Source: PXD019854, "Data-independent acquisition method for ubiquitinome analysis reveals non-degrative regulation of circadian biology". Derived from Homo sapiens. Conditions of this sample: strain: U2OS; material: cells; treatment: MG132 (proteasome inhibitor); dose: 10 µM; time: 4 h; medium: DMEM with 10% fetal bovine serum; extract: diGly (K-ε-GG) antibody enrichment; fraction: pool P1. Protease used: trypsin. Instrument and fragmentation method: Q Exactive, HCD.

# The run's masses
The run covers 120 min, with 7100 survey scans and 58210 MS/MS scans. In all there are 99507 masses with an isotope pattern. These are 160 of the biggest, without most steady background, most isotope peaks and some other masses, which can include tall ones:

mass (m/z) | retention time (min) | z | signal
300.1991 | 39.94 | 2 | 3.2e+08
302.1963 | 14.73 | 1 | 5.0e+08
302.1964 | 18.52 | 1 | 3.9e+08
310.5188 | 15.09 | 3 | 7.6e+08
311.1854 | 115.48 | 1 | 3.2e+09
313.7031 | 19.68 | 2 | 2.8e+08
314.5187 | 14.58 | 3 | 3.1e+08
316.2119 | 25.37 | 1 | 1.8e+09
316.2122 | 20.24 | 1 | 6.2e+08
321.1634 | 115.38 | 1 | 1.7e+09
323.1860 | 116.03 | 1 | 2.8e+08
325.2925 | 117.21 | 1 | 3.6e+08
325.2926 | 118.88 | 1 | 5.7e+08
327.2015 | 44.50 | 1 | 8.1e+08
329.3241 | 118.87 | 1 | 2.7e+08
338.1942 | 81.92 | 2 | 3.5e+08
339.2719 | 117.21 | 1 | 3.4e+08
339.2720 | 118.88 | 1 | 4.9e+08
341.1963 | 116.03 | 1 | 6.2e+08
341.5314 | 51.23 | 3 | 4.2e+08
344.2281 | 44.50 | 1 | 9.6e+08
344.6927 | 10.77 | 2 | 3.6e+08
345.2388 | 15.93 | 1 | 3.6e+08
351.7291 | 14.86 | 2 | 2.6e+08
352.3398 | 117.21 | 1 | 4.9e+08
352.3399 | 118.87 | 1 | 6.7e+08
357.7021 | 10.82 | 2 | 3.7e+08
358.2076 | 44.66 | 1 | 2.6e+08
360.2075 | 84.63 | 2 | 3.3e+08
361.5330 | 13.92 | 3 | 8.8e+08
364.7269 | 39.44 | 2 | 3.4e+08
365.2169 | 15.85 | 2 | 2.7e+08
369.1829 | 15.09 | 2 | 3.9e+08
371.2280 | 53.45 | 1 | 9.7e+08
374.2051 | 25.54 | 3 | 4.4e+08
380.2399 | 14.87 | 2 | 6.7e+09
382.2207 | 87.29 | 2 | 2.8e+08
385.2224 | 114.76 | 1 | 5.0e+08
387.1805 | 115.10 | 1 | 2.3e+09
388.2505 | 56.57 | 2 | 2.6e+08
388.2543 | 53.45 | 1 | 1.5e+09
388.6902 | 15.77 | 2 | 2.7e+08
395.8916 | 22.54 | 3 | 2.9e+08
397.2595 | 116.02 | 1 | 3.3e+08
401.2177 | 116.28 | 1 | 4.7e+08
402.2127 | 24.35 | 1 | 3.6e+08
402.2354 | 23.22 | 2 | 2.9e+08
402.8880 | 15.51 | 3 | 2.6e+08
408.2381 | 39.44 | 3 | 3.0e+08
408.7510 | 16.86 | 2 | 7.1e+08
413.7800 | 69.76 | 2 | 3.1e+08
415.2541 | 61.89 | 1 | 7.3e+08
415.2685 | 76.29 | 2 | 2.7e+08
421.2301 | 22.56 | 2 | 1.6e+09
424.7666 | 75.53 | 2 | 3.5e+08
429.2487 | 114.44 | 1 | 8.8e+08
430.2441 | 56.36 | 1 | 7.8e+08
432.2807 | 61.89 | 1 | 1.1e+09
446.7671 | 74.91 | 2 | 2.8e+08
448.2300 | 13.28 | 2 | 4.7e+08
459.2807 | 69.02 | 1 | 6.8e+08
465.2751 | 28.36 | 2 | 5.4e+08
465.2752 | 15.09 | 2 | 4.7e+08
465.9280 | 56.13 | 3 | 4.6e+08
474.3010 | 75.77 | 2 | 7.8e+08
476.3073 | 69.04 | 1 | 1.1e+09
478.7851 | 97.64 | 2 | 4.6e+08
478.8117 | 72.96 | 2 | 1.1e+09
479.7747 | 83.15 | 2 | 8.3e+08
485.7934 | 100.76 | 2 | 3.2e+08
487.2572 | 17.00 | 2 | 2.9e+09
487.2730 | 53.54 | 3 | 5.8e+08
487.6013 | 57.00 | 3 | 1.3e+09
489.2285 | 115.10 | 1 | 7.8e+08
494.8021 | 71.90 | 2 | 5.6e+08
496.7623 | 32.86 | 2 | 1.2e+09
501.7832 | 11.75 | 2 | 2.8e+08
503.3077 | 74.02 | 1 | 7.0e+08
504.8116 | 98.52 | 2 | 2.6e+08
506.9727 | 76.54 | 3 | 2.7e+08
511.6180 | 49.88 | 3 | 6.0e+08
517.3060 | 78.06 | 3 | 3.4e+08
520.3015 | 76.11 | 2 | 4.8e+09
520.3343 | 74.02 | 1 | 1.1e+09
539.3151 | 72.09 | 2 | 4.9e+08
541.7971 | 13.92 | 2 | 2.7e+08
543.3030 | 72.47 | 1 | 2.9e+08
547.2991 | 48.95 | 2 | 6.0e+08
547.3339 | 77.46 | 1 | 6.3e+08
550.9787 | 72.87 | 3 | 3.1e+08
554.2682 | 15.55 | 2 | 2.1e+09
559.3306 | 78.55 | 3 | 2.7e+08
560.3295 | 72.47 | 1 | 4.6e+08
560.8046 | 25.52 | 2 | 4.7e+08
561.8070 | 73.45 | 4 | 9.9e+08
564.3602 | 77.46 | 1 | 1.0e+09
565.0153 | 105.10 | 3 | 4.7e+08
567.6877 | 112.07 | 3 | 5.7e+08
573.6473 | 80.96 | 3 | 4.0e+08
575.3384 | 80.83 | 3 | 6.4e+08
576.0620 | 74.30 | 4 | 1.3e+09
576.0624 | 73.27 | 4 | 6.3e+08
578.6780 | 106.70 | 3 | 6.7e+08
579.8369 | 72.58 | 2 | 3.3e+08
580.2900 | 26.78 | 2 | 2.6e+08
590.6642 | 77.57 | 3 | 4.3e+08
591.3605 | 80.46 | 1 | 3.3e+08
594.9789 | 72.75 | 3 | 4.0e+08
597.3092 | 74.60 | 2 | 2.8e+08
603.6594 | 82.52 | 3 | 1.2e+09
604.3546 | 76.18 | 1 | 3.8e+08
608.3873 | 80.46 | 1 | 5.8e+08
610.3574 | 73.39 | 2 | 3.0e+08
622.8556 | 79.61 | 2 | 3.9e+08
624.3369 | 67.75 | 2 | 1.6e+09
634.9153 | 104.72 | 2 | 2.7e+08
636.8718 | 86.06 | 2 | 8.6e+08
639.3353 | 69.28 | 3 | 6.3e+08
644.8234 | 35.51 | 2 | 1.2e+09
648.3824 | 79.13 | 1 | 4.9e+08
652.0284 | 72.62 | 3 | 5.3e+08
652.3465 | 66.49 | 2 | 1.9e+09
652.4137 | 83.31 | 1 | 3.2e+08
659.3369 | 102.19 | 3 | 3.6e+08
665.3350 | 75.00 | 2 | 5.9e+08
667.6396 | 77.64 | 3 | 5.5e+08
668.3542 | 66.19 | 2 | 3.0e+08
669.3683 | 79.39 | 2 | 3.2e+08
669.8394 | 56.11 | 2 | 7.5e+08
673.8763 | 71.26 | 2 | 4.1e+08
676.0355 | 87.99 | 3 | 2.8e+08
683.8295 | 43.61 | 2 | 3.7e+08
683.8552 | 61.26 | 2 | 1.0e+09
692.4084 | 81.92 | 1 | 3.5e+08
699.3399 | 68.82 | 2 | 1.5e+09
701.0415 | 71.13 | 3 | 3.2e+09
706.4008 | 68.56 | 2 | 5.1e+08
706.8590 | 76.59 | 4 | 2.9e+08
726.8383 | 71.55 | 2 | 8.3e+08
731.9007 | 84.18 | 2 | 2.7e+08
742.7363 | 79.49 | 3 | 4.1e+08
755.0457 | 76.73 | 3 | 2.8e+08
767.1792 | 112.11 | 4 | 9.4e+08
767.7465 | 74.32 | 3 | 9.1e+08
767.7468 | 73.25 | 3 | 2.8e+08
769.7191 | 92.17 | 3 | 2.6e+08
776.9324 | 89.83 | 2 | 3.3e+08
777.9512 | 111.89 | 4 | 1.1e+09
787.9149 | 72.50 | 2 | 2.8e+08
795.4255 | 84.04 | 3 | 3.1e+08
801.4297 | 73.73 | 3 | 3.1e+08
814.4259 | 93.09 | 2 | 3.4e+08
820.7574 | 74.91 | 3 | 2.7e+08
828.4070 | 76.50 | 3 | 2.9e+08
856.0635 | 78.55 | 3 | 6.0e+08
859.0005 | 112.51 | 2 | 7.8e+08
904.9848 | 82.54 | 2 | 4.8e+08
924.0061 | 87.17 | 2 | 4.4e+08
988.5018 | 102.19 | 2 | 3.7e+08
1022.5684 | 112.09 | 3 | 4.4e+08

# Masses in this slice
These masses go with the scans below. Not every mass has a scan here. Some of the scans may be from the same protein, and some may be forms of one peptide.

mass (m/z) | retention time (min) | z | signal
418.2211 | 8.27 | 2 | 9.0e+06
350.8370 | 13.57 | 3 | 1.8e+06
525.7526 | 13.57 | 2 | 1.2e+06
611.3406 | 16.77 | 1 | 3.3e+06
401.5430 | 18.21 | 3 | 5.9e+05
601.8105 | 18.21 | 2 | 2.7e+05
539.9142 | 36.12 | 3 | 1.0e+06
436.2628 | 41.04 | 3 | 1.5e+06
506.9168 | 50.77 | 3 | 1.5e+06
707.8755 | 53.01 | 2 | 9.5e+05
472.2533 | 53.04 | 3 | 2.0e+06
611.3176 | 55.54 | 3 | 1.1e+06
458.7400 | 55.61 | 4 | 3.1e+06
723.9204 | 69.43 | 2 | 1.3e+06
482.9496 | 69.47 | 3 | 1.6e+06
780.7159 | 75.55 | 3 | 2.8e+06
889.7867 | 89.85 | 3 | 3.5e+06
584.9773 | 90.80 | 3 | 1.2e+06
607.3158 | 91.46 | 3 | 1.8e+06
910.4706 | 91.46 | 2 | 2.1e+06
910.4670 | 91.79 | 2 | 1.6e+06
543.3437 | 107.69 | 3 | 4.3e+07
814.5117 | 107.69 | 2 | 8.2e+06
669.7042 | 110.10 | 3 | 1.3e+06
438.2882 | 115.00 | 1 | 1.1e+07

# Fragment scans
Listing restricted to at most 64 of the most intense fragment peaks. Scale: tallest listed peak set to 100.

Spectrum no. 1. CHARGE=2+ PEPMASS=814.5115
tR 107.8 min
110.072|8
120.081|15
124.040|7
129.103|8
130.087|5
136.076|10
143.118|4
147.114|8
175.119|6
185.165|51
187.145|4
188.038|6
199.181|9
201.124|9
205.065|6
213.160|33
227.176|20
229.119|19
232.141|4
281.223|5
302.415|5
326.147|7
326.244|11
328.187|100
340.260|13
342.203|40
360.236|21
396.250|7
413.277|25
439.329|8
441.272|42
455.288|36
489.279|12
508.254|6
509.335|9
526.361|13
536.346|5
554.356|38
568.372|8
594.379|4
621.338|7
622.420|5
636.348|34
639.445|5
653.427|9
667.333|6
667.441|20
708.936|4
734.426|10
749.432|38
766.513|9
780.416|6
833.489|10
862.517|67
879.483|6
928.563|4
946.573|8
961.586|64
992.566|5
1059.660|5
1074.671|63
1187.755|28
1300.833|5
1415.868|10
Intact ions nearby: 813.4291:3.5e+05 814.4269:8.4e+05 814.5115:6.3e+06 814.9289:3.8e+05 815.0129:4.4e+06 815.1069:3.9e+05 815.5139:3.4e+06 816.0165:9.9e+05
Labelled peaks: 120.081 immonium F, 129.103 y1-18, 130.087 y1-17, 147.114 y1, 185.165 a2, 199.181 int LL-28, 201.124 int DL-28, 213.160 b2, 227.176 int LL, 229.119 int DL, 326.244 int LLV, 328.187 b3, 340.260 int LLL, 342.203 int DLL, 360.236 y3, 413.277 a4, 439.329 int LLLV, 441.272 b4, 455.288 int DLLL, 489.279 y4, 526.361 a5, 536.346 b5-18, 554.356 b5, 594.379 y10^2, 636.348 y5, 639.445 a6, 667.441 b6, 749.432 y6, 766.513 b7, 862.517 y7, 961.586 y8, 1074.671 y9, 1187.755 y10, 1300.833 y11, 1415.868 y12
Potential peptides:
* LVDLLLVLLFEGRK, almost certain, 99%
From: E3 ubiquitin-protein ligase HECTD1 (HECTD1, Q9ULT8)

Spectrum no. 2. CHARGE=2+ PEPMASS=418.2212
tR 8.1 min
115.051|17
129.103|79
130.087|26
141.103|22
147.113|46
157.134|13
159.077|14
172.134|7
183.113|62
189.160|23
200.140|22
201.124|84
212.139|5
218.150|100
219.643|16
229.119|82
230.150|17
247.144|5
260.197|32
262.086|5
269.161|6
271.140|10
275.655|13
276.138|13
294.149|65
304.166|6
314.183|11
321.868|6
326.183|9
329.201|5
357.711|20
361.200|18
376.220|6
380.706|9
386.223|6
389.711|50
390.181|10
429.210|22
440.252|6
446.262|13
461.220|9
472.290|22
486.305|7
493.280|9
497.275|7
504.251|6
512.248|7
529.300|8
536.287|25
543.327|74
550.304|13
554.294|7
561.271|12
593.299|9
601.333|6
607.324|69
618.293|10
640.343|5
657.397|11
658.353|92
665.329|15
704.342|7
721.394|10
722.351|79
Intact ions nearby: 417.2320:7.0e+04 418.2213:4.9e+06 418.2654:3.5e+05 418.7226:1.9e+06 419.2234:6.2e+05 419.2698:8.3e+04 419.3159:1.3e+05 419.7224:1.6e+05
Labelled peaks: 129.103 y1-18, 130.087 y1-17, 147.113 y1, 200.140 y2-18, 201.124 y2-17, 218.150 y2, 326.183 b3-64, 386.223 p-64^2, 390.181 b3, 446.262 y4, 529.300 y5-64, 554.294 b5-64, 593.299 y5, 618.293 b5
Potential peptides:
* KNM[Oxidation]DLAK, more likely than not, 65%
* NKM[Oxidation]DLAK, less likely, 30%
These differ by one swap of neighbours.
From: Chromodomain Y-like protein (CDYL, Q9Y232), if the peptide is right

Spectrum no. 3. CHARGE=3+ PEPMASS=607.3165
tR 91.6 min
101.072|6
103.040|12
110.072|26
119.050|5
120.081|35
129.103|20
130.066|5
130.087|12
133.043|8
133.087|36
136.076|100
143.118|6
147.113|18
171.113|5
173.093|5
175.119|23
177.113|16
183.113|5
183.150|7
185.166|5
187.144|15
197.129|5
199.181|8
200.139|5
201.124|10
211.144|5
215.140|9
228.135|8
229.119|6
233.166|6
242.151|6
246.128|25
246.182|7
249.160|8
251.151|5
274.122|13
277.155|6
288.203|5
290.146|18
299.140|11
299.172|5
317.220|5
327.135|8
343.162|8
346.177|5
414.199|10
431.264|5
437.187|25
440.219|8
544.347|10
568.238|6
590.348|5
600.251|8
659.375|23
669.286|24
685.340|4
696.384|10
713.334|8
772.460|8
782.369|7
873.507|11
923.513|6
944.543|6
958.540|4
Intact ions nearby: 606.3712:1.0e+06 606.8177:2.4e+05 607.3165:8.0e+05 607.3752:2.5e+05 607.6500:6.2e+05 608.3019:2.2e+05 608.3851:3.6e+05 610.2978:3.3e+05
Labelled peaks: 129.103 y1-18, 130.087 y1-17, 133.043 a1, 136.076 immonium Y, 147.113 y1, 246.128 a2, 246.182 y2, 274.122 b2, 299.172 int LNA, 317.220 y3, 343.162 int DLN, 414.199 int DLNA, 431.264 y4, 437.187 b3, 440.219 int LYY, 544.347 y5, 600.251 b4, 659.375 y6, 685.340 a5, 713.334 b5, 772.460 y7, 873.507 y8, 944.543 y9
Potential peptides:
* C[Carbamidomethyl]LYYLYATLDLNAVK, almost certain, 99%
From: Sister chromatid cohesion protein PDS5 homolog B (PDS5B, Q9NTI5)

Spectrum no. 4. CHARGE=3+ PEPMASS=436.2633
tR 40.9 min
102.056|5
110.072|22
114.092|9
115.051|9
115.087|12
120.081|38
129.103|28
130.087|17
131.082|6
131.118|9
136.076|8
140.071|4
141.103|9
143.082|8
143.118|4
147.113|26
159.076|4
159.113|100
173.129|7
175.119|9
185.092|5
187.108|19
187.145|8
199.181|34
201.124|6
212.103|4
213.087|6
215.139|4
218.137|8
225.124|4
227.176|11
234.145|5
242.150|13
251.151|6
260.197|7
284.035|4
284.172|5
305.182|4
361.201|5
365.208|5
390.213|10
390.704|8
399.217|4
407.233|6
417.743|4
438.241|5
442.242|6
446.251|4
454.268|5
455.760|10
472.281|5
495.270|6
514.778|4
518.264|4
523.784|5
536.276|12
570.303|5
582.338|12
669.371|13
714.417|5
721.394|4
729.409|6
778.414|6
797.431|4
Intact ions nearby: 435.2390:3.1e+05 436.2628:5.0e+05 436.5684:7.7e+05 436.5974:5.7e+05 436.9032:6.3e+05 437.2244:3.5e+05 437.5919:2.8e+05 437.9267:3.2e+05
Labelled peaks: 120.081 immonium F, 129.103 y1-18, 130.087 y1-17, 147.113 y1, 201.124 y2-17, 225.124 b2-17, 242.150 b2, 284.172 b5-17^2, 361.201 y7^2, 417.743 y8^2, 454.268 b4-17, 536.276 y5, 721.394 y7
Potential peptides:
* LQKTIGKGNFAK as its M+2 isotope, more likely than not, 80%
From: Serine/threonine-protein kinase MARK1 (MARK1, Q9P0L2), if the peptide is right

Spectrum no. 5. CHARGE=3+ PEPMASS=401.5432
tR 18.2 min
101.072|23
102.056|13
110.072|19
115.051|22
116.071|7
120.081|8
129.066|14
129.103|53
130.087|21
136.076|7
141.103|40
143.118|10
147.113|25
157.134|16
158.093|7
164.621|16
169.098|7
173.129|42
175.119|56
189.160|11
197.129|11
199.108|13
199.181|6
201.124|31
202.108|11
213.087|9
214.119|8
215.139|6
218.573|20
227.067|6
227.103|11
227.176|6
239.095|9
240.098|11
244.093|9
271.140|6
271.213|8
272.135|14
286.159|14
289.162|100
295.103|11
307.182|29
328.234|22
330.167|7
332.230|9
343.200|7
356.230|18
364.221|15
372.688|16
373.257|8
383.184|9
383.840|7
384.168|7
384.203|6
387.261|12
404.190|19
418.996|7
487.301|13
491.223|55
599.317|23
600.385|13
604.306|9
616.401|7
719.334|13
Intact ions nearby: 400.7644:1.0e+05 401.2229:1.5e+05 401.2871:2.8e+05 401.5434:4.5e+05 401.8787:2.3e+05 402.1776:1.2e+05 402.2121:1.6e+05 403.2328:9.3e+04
Labelled peaks: 101.072 immonium Q, 158.093 y1-17, 175.119 y1, 272.135 y2-17, 289.162 y2, 328.234 a2, 356.230 b2, 404.190 y3, 491.223 y4, 599.317 b4, 604.306 y5, 719.334 y6
Potential peptides:
* K[GG]IQDLSDNR, almost certain, 99%
From: Kinetochore protein Nuf2 (NUF2, Q9BZD4)

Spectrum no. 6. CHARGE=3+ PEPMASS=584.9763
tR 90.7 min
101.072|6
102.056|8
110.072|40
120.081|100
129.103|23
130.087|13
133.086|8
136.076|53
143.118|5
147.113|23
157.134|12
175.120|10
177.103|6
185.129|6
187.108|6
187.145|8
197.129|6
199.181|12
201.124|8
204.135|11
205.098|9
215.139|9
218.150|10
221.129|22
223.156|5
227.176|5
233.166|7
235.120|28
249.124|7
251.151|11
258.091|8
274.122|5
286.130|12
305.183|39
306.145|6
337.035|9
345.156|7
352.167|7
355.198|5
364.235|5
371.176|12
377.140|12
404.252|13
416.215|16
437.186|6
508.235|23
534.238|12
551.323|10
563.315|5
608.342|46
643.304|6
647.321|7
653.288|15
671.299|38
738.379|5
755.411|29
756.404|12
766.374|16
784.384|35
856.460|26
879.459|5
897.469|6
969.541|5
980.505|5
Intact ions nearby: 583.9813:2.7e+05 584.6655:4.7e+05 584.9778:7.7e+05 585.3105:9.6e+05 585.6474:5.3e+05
Labelled peaks: 110.072 immonium H, 120.081 immonium F, 129.103 y1-18, 130.087 y1-17, 136.076 immonium Y, 147.113 y1, 177.103 int FG-28, 187.108 int VS, 187.145 int LT-28, 197.129 int LT-18, 199.181 int IL-28, 201.124 y2-17, 205.098 int FG, 215.139 int LT, 218.150 y2, 221.129 int TF-28, 227.176 int IL, 235.120 b2, 249.124 int TF, 258.091 int PC[Carbamidomethyl], 274.122 int C[Carbamidomethyl]L, 305.183 y3, 306.145 int TFG, 352.167 int FGF, 371.176 int PC[Carbamidomethyl]L, 377.140 b3-18, 404.252 y4, 437.186 int C[Carbamidomethyl]LY, 508.235 b4, 534.238 int PC[Carbamidomethyl]LY, 551.323 y5, 608.342 y6, 643.304 a5, 647.321 int PC[Carbamidomethyl]LYI, 653.288 b5-18, 671.299 b5, 738.379 y7-17, 755.411 y7, 766.374 b6-18, 784.384 b6, 856.460 y8, 879.459 b7-18, 897.469 b7, 969.541 y9, 980.505 b8-18
Potential peptides:
* HPC[Carbamidomethyl]LYILTFGFVSAK, almost certain, 99%
From: Choline/ethanolaminephosphotransferase 1 (CEPT1, Q9Y6K0)

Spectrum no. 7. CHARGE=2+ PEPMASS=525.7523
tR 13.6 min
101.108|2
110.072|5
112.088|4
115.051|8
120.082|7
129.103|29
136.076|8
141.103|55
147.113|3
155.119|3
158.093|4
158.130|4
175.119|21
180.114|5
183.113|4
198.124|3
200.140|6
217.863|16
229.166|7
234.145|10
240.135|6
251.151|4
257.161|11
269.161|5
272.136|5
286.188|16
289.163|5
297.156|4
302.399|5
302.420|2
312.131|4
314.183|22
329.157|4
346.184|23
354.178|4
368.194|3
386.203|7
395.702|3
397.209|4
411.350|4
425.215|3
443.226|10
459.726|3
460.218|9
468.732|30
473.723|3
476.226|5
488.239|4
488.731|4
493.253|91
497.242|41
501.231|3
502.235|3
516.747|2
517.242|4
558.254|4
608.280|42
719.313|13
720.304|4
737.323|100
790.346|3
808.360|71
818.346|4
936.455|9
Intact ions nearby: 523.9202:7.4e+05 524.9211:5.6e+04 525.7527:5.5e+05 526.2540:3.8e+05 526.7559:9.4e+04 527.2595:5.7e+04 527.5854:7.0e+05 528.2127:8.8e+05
Labelled peaks: 112.088 immonium R-17, 120.082 immonium F, 158.093 y1-17, 175.119 y1, 272.136 y2-17, 286.188 a2, 289.163 y2, 297.156 b2-17, 314.183 b2, 329.157 y3-17, 346.184 y3, 425.215 b3-18, 443.226 b3, 476.226 y4-17, 493.253 y4, 516.747 p-18^2, 517.242 p-17^2, 558.254 b4, 608.280 y5, 719.313 y6-18, 737.323 y6, 790.346 y7-18, 808.360 y7
Potential peptides:
* K[GG]AEDFGNR, almost certain, 99%
From: Endoplasmic reticulum mannosyl-oligosaccharide 1,2-alpha-mannosidase (MAN1B1, Q9UKM7)

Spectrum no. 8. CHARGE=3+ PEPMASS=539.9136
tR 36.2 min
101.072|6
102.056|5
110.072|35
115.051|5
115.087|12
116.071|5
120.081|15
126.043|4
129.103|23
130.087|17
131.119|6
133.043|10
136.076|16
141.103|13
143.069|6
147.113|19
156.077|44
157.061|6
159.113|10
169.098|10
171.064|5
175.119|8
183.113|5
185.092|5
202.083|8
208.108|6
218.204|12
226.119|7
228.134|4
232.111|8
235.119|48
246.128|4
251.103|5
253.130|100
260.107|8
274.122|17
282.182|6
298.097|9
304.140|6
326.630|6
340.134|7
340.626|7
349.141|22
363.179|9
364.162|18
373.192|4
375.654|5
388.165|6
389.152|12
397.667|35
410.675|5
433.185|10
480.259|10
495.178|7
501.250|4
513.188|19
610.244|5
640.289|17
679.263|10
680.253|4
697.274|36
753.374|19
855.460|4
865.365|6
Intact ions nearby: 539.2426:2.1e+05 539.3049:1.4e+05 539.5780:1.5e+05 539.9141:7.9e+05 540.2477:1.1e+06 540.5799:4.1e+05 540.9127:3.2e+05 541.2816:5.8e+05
Labelled peaks: 101.072 immonium Q, 110.072 immonium H, 133.043 immonium C(cam), 141.103 int PA-28, 156.077 y1, 169.098 int PA, 185.092 b2, 226.119 int QP, 228.134 int VQ, 232.111 int C[Carbamidomethyl]V-28, 235.119 y2-18, 246.128 int LC[Carbamidomethyl]-28, 253.130 y2, 260.107 int C[Carbamidomethyl]V, 274.122 int LC[Carbamidomethyl], 282.182 int PAL, 298.097 int HC[Carbamidomethyl], 304.140 b3-18, 340.134 b6-18^2, 340.626 b6-17^2, 349.141 b6^2, 363.179 y3-18, 364.162 y3-17, 373.192 int LC[Carbamidomethyl]V, 388.165 int C[Carbamidomethyl]VQ, 389.152 b7-17^2, 397.667 b7^2, 433.185 b8^2, 480.259 y4, 501.250 int LC[Carbamidomethyl]VQ, 513.188 int HC[Carbamidomethyl]TN, 610.244 int PHC[Carbamidomethyl]TN, 640.289 y5, 679.263 b6-18, 680.253 b6-17, 697.274 b6, 753.374 y6, 865.365 b8
Potential peptides:
* SPHC[Carbamidomethyl]TNPALC[Carbamidomethyl]VQPH, almost certain, 99%
From: Nuclear factor 1 B-type (NFIB, O00712)

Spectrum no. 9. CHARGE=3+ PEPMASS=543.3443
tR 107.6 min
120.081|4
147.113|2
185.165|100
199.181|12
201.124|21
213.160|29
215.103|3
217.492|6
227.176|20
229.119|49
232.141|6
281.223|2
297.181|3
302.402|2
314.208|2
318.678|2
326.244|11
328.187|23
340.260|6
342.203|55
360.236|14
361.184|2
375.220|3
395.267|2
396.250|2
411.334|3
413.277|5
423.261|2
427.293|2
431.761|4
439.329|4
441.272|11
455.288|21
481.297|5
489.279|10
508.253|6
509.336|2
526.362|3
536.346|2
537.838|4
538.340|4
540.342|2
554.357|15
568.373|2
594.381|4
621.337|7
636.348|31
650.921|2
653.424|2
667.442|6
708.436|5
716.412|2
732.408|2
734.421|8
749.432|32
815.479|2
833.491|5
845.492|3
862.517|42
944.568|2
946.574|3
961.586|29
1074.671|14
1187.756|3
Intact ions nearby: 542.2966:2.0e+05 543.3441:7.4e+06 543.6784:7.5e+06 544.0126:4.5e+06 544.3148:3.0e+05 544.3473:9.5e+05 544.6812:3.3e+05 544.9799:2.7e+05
Same neutral mass as scan 1, in a different charge state and at about the same time. The peaks in common include that scan's y4, y5, y6, y7, y8, y9, y10 and y10^2.
Labelled peaks: 120.081 immonium F, 147.113 y1, 185.165 a2, 199.181 int LL-28, 201.124 int DL-28, 213.160 b2, 215.103 int VD, 227.176 int LL, 229.119 int DL, 318.678 y5^2, 326.244 int LLV, 328.187 b3, 340.260 int LLL, 342.203 int DLL, 360.236 y3, 375.220 y6^2, 413.277 a4, 423.261 b4-18, 431.761 y7^2, 439.329 int LLLV, 441.272 b4, 455.288 int DLLL, 481.297 y8^2, 489.279 y4, 526.362 a5, 536.346 b5-18, 537.838 y9^2, 538.340 y9^2+i, 554.357 b5, 594.381 y10^2, 636.348 y5, 650.921 y11^2, 667.442 b6, 708.436 y12^2, 732.408 y6-17, 749.432 y6, 845.492 y7-17, 862.517 y7, 944.568 y8-17, 961.586 y8, 1074.671 y9, 1187.756 y10
Potential peptides:
* LVDLLLVLLFEGRK, almost certain, 99%
From: E3 ubiquitin-protein ligase HECTD1 (HECTD1, Q9ULT8)

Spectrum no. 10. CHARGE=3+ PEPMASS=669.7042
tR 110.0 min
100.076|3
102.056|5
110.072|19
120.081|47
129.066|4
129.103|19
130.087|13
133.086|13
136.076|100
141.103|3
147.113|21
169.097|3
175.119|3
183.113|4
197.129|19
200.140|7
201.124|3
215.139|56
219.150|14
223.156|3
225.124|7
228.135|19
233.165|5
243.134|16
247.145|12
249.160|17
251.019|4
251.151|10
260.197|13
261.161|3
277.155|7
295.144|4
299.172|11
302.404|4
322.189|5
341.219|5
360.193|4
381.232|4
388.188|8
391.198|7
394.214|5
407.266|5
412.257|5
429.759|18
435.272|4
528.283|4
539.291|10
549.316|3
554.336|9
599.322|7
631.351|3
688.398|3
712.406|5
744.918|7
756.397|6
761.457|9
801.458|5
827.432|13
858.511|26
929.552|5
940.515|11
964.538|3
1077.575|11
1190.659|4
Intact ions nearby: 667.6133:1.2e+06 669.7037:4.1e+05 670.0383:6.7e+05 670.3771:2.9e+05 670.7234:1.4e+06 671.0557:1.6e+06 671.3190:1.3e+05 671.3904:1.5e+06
Labelled peaks: 102.056 a1, 110.072 immonium H, 120.081 immonium F, 129.103 y1-18, 130.087 y1-17, 136.076 immonium Y, 147.113 y1, 200.140 int LN-28, 215.139 a2, 223.156 int LH-28, 225.124 b2-18, 228.135 int LN, 233.165 int FL-28, 243.134 b2, 249.160 int LY-28, 251.151 int LH, 260.197 y2, 261.161 int FL, 277.155 int LY, 295.144 int FF, 299.172 int NLA, 322.189 int ALH, 341.219 int LNL, 388.188 b3-18, 391.198 int YLN, 407.266 y3, 412.257 int LNLA, 435.272 int LALH, 539.291 y9^2, 554.336 y4, 631.351 y11^2, 744.918 y13^2, 756.397 y6, 801.458 y14^2, 827.432 y7, 940.515 y8, 1077.575 y9, 1190.659 y10
Potential peptides:
* ELYLNLALHLASDFFLK, almost certain, 99%
From: Sister chromatid cohesion protein PDS5 homolog B (PDS5B, Q9NTI5)

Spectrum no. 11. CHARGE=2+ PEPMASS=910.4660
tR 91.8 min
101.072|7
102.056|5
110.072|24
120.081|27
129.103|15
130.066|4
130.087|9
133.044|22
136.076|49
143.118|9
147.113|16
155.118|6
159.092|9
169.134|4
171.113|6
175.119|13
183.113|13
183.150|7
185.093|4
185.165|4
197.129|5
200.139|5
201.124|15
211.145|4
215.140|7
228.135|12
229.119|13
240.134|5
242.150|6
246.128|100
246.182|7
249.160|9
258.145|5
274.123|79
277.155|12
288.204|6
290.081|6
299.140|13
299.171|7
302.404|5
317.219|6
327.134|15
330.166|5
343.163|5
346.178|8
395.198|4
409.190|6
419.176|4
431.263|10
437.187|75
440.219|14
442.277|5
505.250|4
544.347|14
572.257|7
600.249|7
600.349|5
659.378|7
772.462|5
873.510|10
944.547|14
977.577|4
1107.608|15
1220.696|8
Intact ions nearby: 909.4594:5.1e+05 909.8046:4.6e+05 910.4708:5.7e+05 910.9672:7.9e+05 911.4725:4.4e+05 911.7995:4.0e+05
Same neutral mass as scan 3, in a different charge state and at about the same time. Shared peaks include scan 3's y2, y3, y4, y5, y6, y7, y8 and y9.
Labelled peaks: 129.103 y1-18, 130.087 y1-17, 133.044 a1, 136.076 immonium Y, 143.118 int AV-28, 147.113 y1, 171.113 int AV, 197.129 int TL-18, 200.139 int LN-28, 201.124 int LD-28, 215.140 int TL, 228.135 int LN, 229.119 int LD, 246.128 a2, 246.182 y2, 249.160 int LY-28, 274.123 b2, 277.155 int LY, 299.140 int YY-28, 299.171 int LNA, 317.219 y3, 327.134 int YY, 330.166 int TLD, 343.163 int DLN, 409.190 a3, 419.176 b3-18, 431.263 y4, 437.187 b3, 440.219 int LYY, 544.347 y5, 572.257 a4, 600.249 b4, 659.378 y6, 772.462 y7, 873.510 y8, 944.547 y9, 1107.608 y10, 1220.696 y11
Potential peptides:
* C[Carbamidomethyl]LYYLYATLDLNAVK, almost certain, 99%
From: Sister chromatid cohesion protein PDS5 homolog B (PDS5B, Q9NTI5)

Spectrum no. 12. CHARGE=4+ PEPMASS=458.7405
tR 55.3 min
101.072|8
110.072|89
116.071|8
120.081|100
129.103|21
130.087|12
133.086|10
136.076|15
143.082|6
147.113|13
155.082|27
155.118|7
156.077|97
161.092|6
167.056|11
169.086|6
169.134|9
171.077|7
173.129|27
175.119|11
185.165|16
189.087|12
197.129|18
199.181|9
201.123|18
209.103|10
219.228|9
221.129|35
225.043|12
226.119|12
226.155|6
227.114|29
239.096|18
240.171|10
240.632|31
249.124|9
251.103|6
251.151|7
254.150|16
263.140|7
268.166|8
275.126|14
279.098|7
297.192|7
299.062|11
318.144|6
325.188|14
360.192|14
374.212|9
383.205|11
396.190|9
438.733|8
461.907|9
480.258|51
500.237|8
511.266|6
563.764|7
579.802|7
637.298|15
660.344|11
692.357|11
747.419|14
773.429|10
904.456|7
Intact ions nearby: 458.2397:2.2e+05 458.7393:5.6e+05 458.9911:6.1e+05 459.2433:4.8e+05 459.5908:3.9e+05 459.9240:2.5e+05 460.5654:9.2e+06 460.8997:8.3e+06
Labelled peaks: 101.072 immonium Q, 110.072 immonium H, 120.081 immonium F, 155.082 int PG, 156.077 y1, 161.092 int ST-28, 171.077 int ST-18, 173.129 a2, 189.087 int ST, 201.123 b2, 209.103 y2-18, 221.129 int TF-28, 226.119 int PQ, 227.114 y2, 240.632 y5^2, 249.124 int TF, 254.150 int PGV, 268.166 int PGI, 275.126 int HH, 325.188 int GIPG, 374.212 y8^2, 383.205 y4, 461.907 y13^3, 480.258 y5, 500.237 int PQHH, 511.266 y10^2, 579.802 y11^2, 637.298 int PQHHH, 692.357 y13^2, 747.419 y8
Potential peptides:
* LSTFPQHHHPGIPGVAH, almost certain, 99%
From: Nuclear factor 1 B-type (NFIB, O00712)

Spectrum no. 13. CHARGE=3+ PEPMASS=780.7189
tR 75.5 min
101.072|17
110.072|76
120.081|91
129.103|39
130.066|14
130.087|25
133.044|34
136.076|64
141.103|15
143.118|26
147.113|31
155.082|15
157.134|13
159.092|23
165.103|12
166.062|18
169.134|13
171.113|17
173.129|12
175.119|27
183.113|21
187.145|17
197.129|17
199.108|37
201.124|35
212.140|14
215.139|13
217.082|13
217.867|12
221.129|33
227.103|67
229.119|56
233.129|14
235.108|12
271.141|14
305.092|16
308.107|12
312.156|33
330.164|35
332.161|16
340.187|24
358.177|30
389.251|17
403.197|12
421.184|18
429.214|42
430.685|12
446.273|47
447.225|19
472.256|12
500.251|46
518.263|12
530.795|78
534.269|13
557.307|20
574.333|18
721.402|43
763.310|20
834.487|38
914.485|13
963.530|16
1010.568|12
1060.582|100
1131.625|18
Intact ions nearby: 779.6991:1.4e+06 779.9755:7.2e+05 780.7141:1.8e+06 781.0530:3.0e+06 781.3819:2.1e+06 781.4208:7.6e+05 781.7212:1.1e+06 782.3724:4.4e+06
Labelled peaks: 101.072 immonium Q, 120.081 immonium F, 129.103 y1-18, 130.087 y1-17, 133.044 immonium C(cam), 136.076 immonium Y, 147.113 y1, 199.108 int PE-28, 201.124 a2, 217.082 int DT, 227.103 int PE, 229.119 b2, 235.108 int YA, 305.092 int C[Carbamidomethyl]GS, 308.107 int FC[Carbamidomethyl], 312.156 b3-18, 330.164 b3, 332.161 int PYA, 340.187 int PEL, 358.177 int PPY, 389.251 y2, 403.197 int PYAA, 429.214 int PPYA, 446.273 y3, 500.251 int PPYAA, 518.263 int ELFQ, 530.795 y8^2, 557.307 y4-17, 574.333 y4, 721.402 y5, 763.310 b7-18, 834.487 y6, 963.530 y7, 1060.582 y8, 1131.625 y9
Potential peptides:
* LDTFC[Carbamidomethyl]GSPPYAAPELFQGK[GG]K, almost certain, 99%
From: Serine/threonine-protein kinase MARK1 (MARK1, Q9P0L2) (or a close relative)

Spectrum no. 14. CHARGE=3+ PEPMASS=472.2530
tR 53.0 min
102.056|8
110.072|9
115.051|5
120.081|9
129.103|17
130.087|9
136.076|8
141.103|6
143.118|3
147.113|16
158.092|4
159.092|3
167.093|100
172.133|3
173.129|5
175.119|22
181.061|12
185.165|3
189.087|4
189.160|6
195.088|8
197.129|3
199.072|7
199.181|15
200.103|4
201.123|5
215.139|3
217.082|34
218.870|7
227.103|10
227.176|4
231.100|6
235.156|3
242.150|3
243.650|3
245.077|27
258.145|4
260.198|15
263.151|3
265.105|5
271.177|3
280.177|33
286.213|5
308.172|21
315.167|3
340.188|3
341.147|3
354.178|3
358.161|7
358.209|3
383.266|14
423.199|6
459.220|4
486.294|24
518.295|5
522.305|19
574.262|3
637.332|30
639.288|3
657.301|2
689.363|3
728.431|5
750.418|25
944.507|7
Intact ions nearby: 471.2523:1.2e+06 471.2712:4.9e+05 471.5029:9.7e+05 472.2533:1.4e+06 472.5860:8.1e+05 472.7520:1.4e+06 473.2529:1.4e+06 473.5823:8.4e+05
Labelled peaks: 102.056 immonium E, 129.103 y1-18, 130.087 y1-17, 147.113 y1, 217.082 a2, 243.650 y4^2, 245.077 b2, 260.198 y2, 340.188 int PEI, 358.161 b3, 459.220 int SEK[GG], 486.294 y4, 728.431 y5, 944.507 y7
Potential peptides:
* DELLSEK[GG]PEIK, almost certain, 99%
From: Nuclear factor 1 B-type (NFIB, O00712)

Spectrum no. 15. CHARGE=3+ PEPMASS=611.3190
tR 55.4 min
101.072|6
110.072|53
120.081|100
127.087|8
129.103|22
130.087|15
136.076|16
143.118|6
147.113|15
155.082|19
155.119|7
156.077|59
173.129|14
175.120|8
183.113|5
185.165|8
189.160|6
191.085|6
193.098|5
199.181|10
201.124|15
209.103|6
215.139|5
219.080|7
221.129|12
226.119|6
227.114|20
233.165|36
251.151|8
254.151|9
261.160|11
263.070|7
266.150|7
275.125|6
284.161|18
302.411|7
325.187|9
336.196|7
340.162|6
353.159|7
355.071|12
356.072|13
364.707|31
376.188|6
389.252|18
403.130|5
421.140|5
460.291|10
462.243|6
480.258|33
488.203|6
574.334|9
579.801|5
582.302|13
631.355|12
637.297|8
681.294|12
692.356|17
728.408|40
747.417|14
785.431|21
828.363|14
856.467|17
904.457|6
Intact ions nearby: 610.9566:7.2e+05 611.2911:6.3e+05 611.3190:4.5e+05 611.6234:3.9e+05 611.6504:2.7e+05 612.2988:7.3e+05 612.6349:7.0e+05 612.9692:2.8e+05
Same neutral mass as scan 12, at another charge and at about the same time. Shared peaks include that scan's b2, y1, y2, y5, y8, y11^2 and y13^2.
Labelled peaks: 101.072 immonium Q, 110.072 immonium H, 120.081 immonium F, 156.077 y1, 173.129 a2, 183.113 b2-18, 201.124 b2, 209.103 y2-18, 227.114 y2, 254.151 int PGV, 284.161 b3-18, 325.187 int GIPG, 480.258 y5, 579.801 y11^2, 637.297 int PQHHH, 692.356 y13^2, 747.417 y8
Potential peptides:
* LSTFPQHHHPGIPGVAH, highly likely, 90%
From: Nuclear factor 1 B-type (NFIB, O00712)

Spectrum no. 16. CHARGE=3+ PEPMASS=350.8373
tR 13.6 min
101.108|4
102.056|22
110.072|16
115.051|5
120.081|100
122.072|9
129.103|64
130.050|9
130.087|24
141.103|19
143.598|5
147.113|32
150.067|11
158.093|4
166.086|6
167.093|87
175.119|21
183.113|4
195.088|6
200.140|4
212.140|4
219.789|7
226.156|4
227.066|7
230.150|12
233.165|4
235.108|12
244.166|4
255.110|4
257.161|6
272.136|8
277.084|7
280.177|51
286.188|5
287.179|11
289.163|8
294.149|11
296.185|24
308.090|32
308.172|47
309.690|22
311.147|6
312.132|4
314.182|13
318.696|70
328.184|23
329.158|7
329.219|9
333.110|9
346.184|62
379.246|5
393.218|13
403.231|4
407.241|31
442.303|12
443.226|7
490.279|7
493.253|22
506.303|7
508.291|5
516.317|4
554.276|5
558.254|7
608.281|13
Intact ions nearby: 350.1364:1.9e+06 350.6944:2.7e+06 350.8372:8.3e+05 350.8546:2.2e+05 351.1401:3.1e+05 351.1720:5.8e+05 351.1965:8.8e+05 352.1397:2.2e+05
The same neutral mass as scan 7, in a different charge state and at about the same time. Shared peaks include that scan's b2, b3, b4, y1, y2, y3, y4 and y5.
Labelled peaks: 102.056 immonium E, 120.081 immonium F, 158.093 y1-17, 175.119 y1, 272.136 y2-17, 286.188 a2, 289.163 y2, 314.182 b2, 329.158 y3-17, 346.184 y3, 443.226 b3, 493.253 y4, 558.254 b4, 608.281 y5
Potential peptides:
* K[GG]AEDFGNR, almost certain, 99%
From: Endoplasmic reticulum mannosyl-oligosaccharide 1,2-alpha-mannosidase (MAN1B1, Q9UKM7)

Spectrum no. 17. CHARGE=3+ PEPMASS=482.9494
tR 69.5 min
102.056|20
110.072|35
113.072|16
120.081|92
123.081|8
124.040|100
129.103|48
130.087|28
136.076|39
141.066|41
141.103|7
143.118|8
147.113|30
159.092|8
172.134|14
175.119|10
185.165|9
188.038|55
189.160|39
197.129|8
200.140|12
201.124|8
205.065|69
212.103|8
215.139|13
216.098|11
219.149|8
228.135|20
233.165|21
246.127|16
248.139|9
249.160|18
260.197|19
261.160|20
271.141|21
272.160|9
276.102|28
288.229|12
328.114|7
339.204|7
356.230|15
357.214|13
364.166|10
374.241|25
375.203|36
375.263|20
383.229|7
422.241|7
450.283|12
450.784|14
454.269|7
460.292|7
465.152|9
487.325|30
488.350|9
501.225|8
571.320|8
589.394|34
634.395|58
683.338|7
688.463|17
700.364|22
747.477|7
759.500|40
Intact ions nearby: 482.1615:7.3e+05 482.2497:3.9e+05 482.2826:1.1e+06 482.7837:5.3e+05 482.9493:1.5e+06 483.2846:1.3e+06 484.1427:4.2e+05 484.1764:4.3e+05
Labelled peaks: 102.056 immonium E, 120.081 immonium F, 129.103 y1-18, 130.087 y1-17, 147.113 y1, 260.197 y2, 339.204 b2-17, 356.230 b2, 357.214 y3-17, 374.241 y3, 375.203 int FLN, 487.325 y4, 571.320 b4, 634.395 y5, 683.338 b5-17, 700.364 b5, 747.477 y6
Potential peptides:
* LK[GG]SQEIFLNLK, almost certain, 99%
From: Kinetochore protein Nuf2 (NUF2, Q9BZD4)

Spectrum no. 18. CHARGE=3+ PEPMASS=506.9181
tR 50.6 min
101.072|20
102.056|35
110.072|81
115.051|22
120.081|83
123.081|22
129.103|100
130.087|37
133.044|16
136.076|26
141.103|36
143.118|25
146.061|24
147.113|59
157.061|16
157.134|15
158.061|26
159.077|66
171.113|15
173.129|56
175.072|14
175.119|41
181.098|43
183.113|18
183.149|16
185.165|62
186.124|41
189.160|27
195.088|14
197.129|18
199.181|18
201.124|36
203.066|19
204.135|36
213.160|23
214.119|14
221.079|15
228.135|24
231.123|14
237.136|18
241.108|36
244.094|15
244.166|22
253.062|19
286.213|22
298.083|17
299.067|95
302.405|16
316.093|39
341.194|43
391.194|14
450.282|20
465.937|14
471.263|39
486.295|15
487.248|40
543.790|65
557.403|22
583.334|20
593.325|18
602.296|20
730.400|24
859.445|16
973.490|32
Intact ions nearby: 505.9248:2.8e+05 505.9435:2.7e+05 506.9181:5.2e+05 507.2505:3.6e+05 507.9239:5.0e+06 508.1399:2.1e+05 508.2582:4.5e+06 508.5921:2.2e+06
Labelled peaks: none
Potential peptides: no reliable match

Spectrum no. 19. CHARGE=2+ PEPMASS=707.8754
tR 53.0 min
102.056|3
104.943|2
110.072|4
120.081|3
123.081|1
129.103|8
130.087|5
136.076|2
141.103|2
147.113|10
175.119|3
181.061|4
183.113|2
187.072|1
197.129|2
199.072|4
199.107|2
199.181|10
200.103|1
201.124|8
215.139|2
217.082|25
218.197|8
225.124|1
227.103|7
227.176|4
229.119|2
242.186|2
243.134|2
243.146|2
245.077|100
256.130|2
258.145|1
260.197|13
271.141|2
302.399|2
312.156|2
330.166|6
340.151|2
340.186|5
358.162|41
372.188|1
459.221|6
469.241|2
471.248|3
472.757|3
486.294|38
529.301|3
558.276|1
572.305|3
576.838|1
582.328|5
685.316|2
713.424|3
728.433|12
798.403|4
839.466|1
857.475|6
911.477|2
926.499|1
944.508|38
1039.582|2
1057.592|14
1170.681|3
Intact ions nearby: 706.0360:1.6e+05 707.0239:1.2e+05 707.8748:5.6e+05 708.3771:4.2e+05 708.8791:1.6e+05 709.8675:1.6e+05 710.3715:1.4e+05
The same neutral mass as scan 14, at another charge and at about the same time. The peaks in common include scan 14's b2, b3, y1, y2, y4, y5 and y7.
Labelled peaks: 102.056 immonium E, 129.103 y1-18, 130.087 y1-17, 147.113 y1, 183.113 int LS-18, 199.107 int PE-28, 199.181 int LL-28, 201.124 int LS, 215.139 int EL-28, 217.082 a2, 225.124 int EL-18, 227.103 int PE, 227.176 int LL, 242.186 y2-18, 243.134 int EL, 245.077 b2, 260.197 y2, 330.166 a3, 340.151 b3-18, 340.186 int PEI, 358.162 b3, 372.188 int EK[GG], 459.221 int SEK[GG], 469.241 int EK[GG]P, 471.248 b4, 472.757 y7^2, 486.294 y4, 529.301 y8^2, 558.276 b5, 572.305 int LSEK[GG], 576.838 y9-18^2, 582.328 int K[GG]PEI, 728.433 y5, 839.466 y6-18, 857.475 y6, 926.499 y7-18, 944.508 y7, 1039.582 y8-18, 1057.592 y8, 1170.681 y9
Potential peptides:
* DELLSEK[GG]PEIK, almost certain, 99%
From: Nuclear factor 1 B-type (NFIB, O00712)

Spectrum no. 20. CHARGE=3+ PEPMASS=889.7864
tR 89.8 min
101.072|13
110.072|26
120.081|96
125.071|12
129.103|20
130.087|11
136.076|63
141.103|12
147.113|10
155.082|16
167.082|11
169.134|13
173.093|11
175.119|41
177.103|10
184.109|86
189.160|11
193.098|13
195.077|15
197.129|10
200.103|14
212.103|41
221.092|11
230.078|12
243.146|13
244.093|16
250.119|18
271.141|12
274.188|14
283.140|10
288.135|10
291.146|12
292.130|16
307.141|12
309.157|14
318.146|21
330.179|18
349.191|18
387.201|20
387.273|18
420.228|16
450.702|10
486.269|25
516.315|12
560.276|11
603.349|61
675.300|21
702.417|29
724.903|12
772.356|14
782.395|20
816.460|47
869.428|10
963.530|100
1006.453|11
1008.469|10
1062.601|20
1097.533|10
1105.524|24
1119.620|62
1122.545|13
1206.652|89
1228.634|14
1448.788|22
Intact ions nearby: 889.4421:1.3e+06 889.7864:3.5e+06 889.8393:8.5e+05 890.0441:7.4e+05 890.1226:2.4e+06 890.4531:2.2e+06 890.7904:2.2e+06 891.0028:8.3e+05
Labelled peaks: 120.081 immonium F, 136.076 immonium Y, 155.082 int PG, 175.119 y1, 184.109 a2, 193.098 int GY-28, 195.077 b2-17, 212.103 b2, 221.092 int GY, 274.188 y2, 291.146 b3-18, 292.130 b3-17, 309.157 b3, 318.146 int PGY, 330.179 int K[GG]S, 387.201 int K[GG]SG, 387.273 y3, 486.269 int VK[GG]SG, 516.315 y4, 560.276 int PGYLE, 603.349 y5, 675.300 int PGYLED, 702.417 y6, 724.903 y12^2, 816.460 y7, 963.530 y8, 1062.601 y9, 1119.620 y10, 1206.652 y11, 1228.634 y21^2, 1448.788 y12
Potential peptides:
* NPPGYLEDSFVK[GG]SGVFNVSELVR, almost certain, 99%
From: Nuclear factor 1 B-type (NFIB, O00712)

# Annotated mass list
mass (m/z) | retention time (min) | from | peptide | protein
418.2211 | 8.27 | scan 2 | KNM[Oxidation]DLAK (uncertain) | CDYL, if the peptide is right
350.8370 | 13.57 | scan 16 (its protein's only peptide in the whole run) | K[GG]AEDFGNR | MAN1B1 (rests on one peptide)
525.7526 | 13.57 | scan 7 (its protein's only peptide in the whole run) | K[GG]AEDFGNR | MAN1B1 (rests on one peptide)
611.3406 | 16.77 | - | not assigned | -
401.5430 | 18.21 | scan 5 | K[GG]IQDLSDNR | NUF2
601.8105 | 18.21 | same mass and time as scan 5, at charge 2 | K[GG]IQDLSDNR | NUF2
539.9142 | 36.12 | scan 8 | SPHC[Carbamidomethyl]TNPALC[Carbamidomethyl]VQPH | NFIB
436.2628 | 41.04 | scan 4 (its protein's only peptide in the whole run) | LQKTIGKGNFAK as its M+2 isotope (uncertain) | MARK1, if the peptide is right (rests on one peptide)
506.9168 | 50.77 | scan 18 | not assigned | -
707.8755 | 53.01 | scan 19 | DELLSEK[GG]PEIK | NFIB
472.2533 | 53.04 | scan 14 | DELLSEK[GG]PEIK | NFIB
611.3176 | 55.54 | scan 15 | LSTFPQHHHPGIPGVAH | NFIB
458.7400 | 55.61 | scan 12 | LSTFPQHHHPGIPGVAH | NFIB
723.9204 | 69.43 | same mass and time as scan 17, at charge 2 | LK[GG]SQEIFLNLK | NUF2
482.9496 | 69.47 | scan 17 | LK[GG]SQEIFLNLK | NUF2
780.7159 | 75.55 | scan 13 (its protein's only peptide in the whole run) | LDTFC[Carbamidomethyl]GSPPYAAPELFQGK[GG]K | MARK1 (or a close relative) (rests on one peptide)
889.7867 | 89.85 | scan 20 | NPPGYLEDSFVK[GG]SGVFNVSELVR | NFIB
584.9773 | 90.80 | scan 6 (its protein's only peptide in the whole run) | HPC[Carbamidomethyl]LYILTFGFVSAK | CEPT1 (rests on one peptide)
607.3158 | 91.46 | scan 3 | C[Carbamidomethyl]LYYLYATLDLNAVK | PDS5B
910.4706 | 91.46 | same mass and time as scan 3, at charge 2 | C[Carbamidomethyl]LYYLYATLDLNAVK | PDS5B
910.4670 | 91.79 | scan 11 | C[Carbamidomethyl]LYYLYATLDLNAVK | PDS5B
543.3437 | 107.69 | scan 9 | LVDLLLVLLFEGRK | HECTD1
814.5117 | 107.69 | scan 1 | LVDLLLVLLFEGRK | HECTD1
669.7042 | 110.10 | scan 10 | ELYLNLALHLASDFFLK | PDS5B
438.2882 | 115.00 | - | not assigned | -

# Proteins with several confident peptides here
- Scans 3, 10 and 11: 2 peptides of Sister chromatid cohesion protein PDS5 homolog B (PDS5B, Q9NTI5). These scans cover residues 54-70 and 476-490 of its 1447 residues.
- Scans 5 and 17: 2 peptides of Kinetochore protein Nuf2 (NUF2, Q9BZD4). These scans cover residues 299-307 and 417-427 of its 464 residues.
- Scans 8, 12, 14, 15, 19 and 20: 4 peptides of Nuclear factor 1 B-type (NFIB, O00712). These scans cover residues 59-69, 154-167, 203-225 and 336-352 of its 420 residues.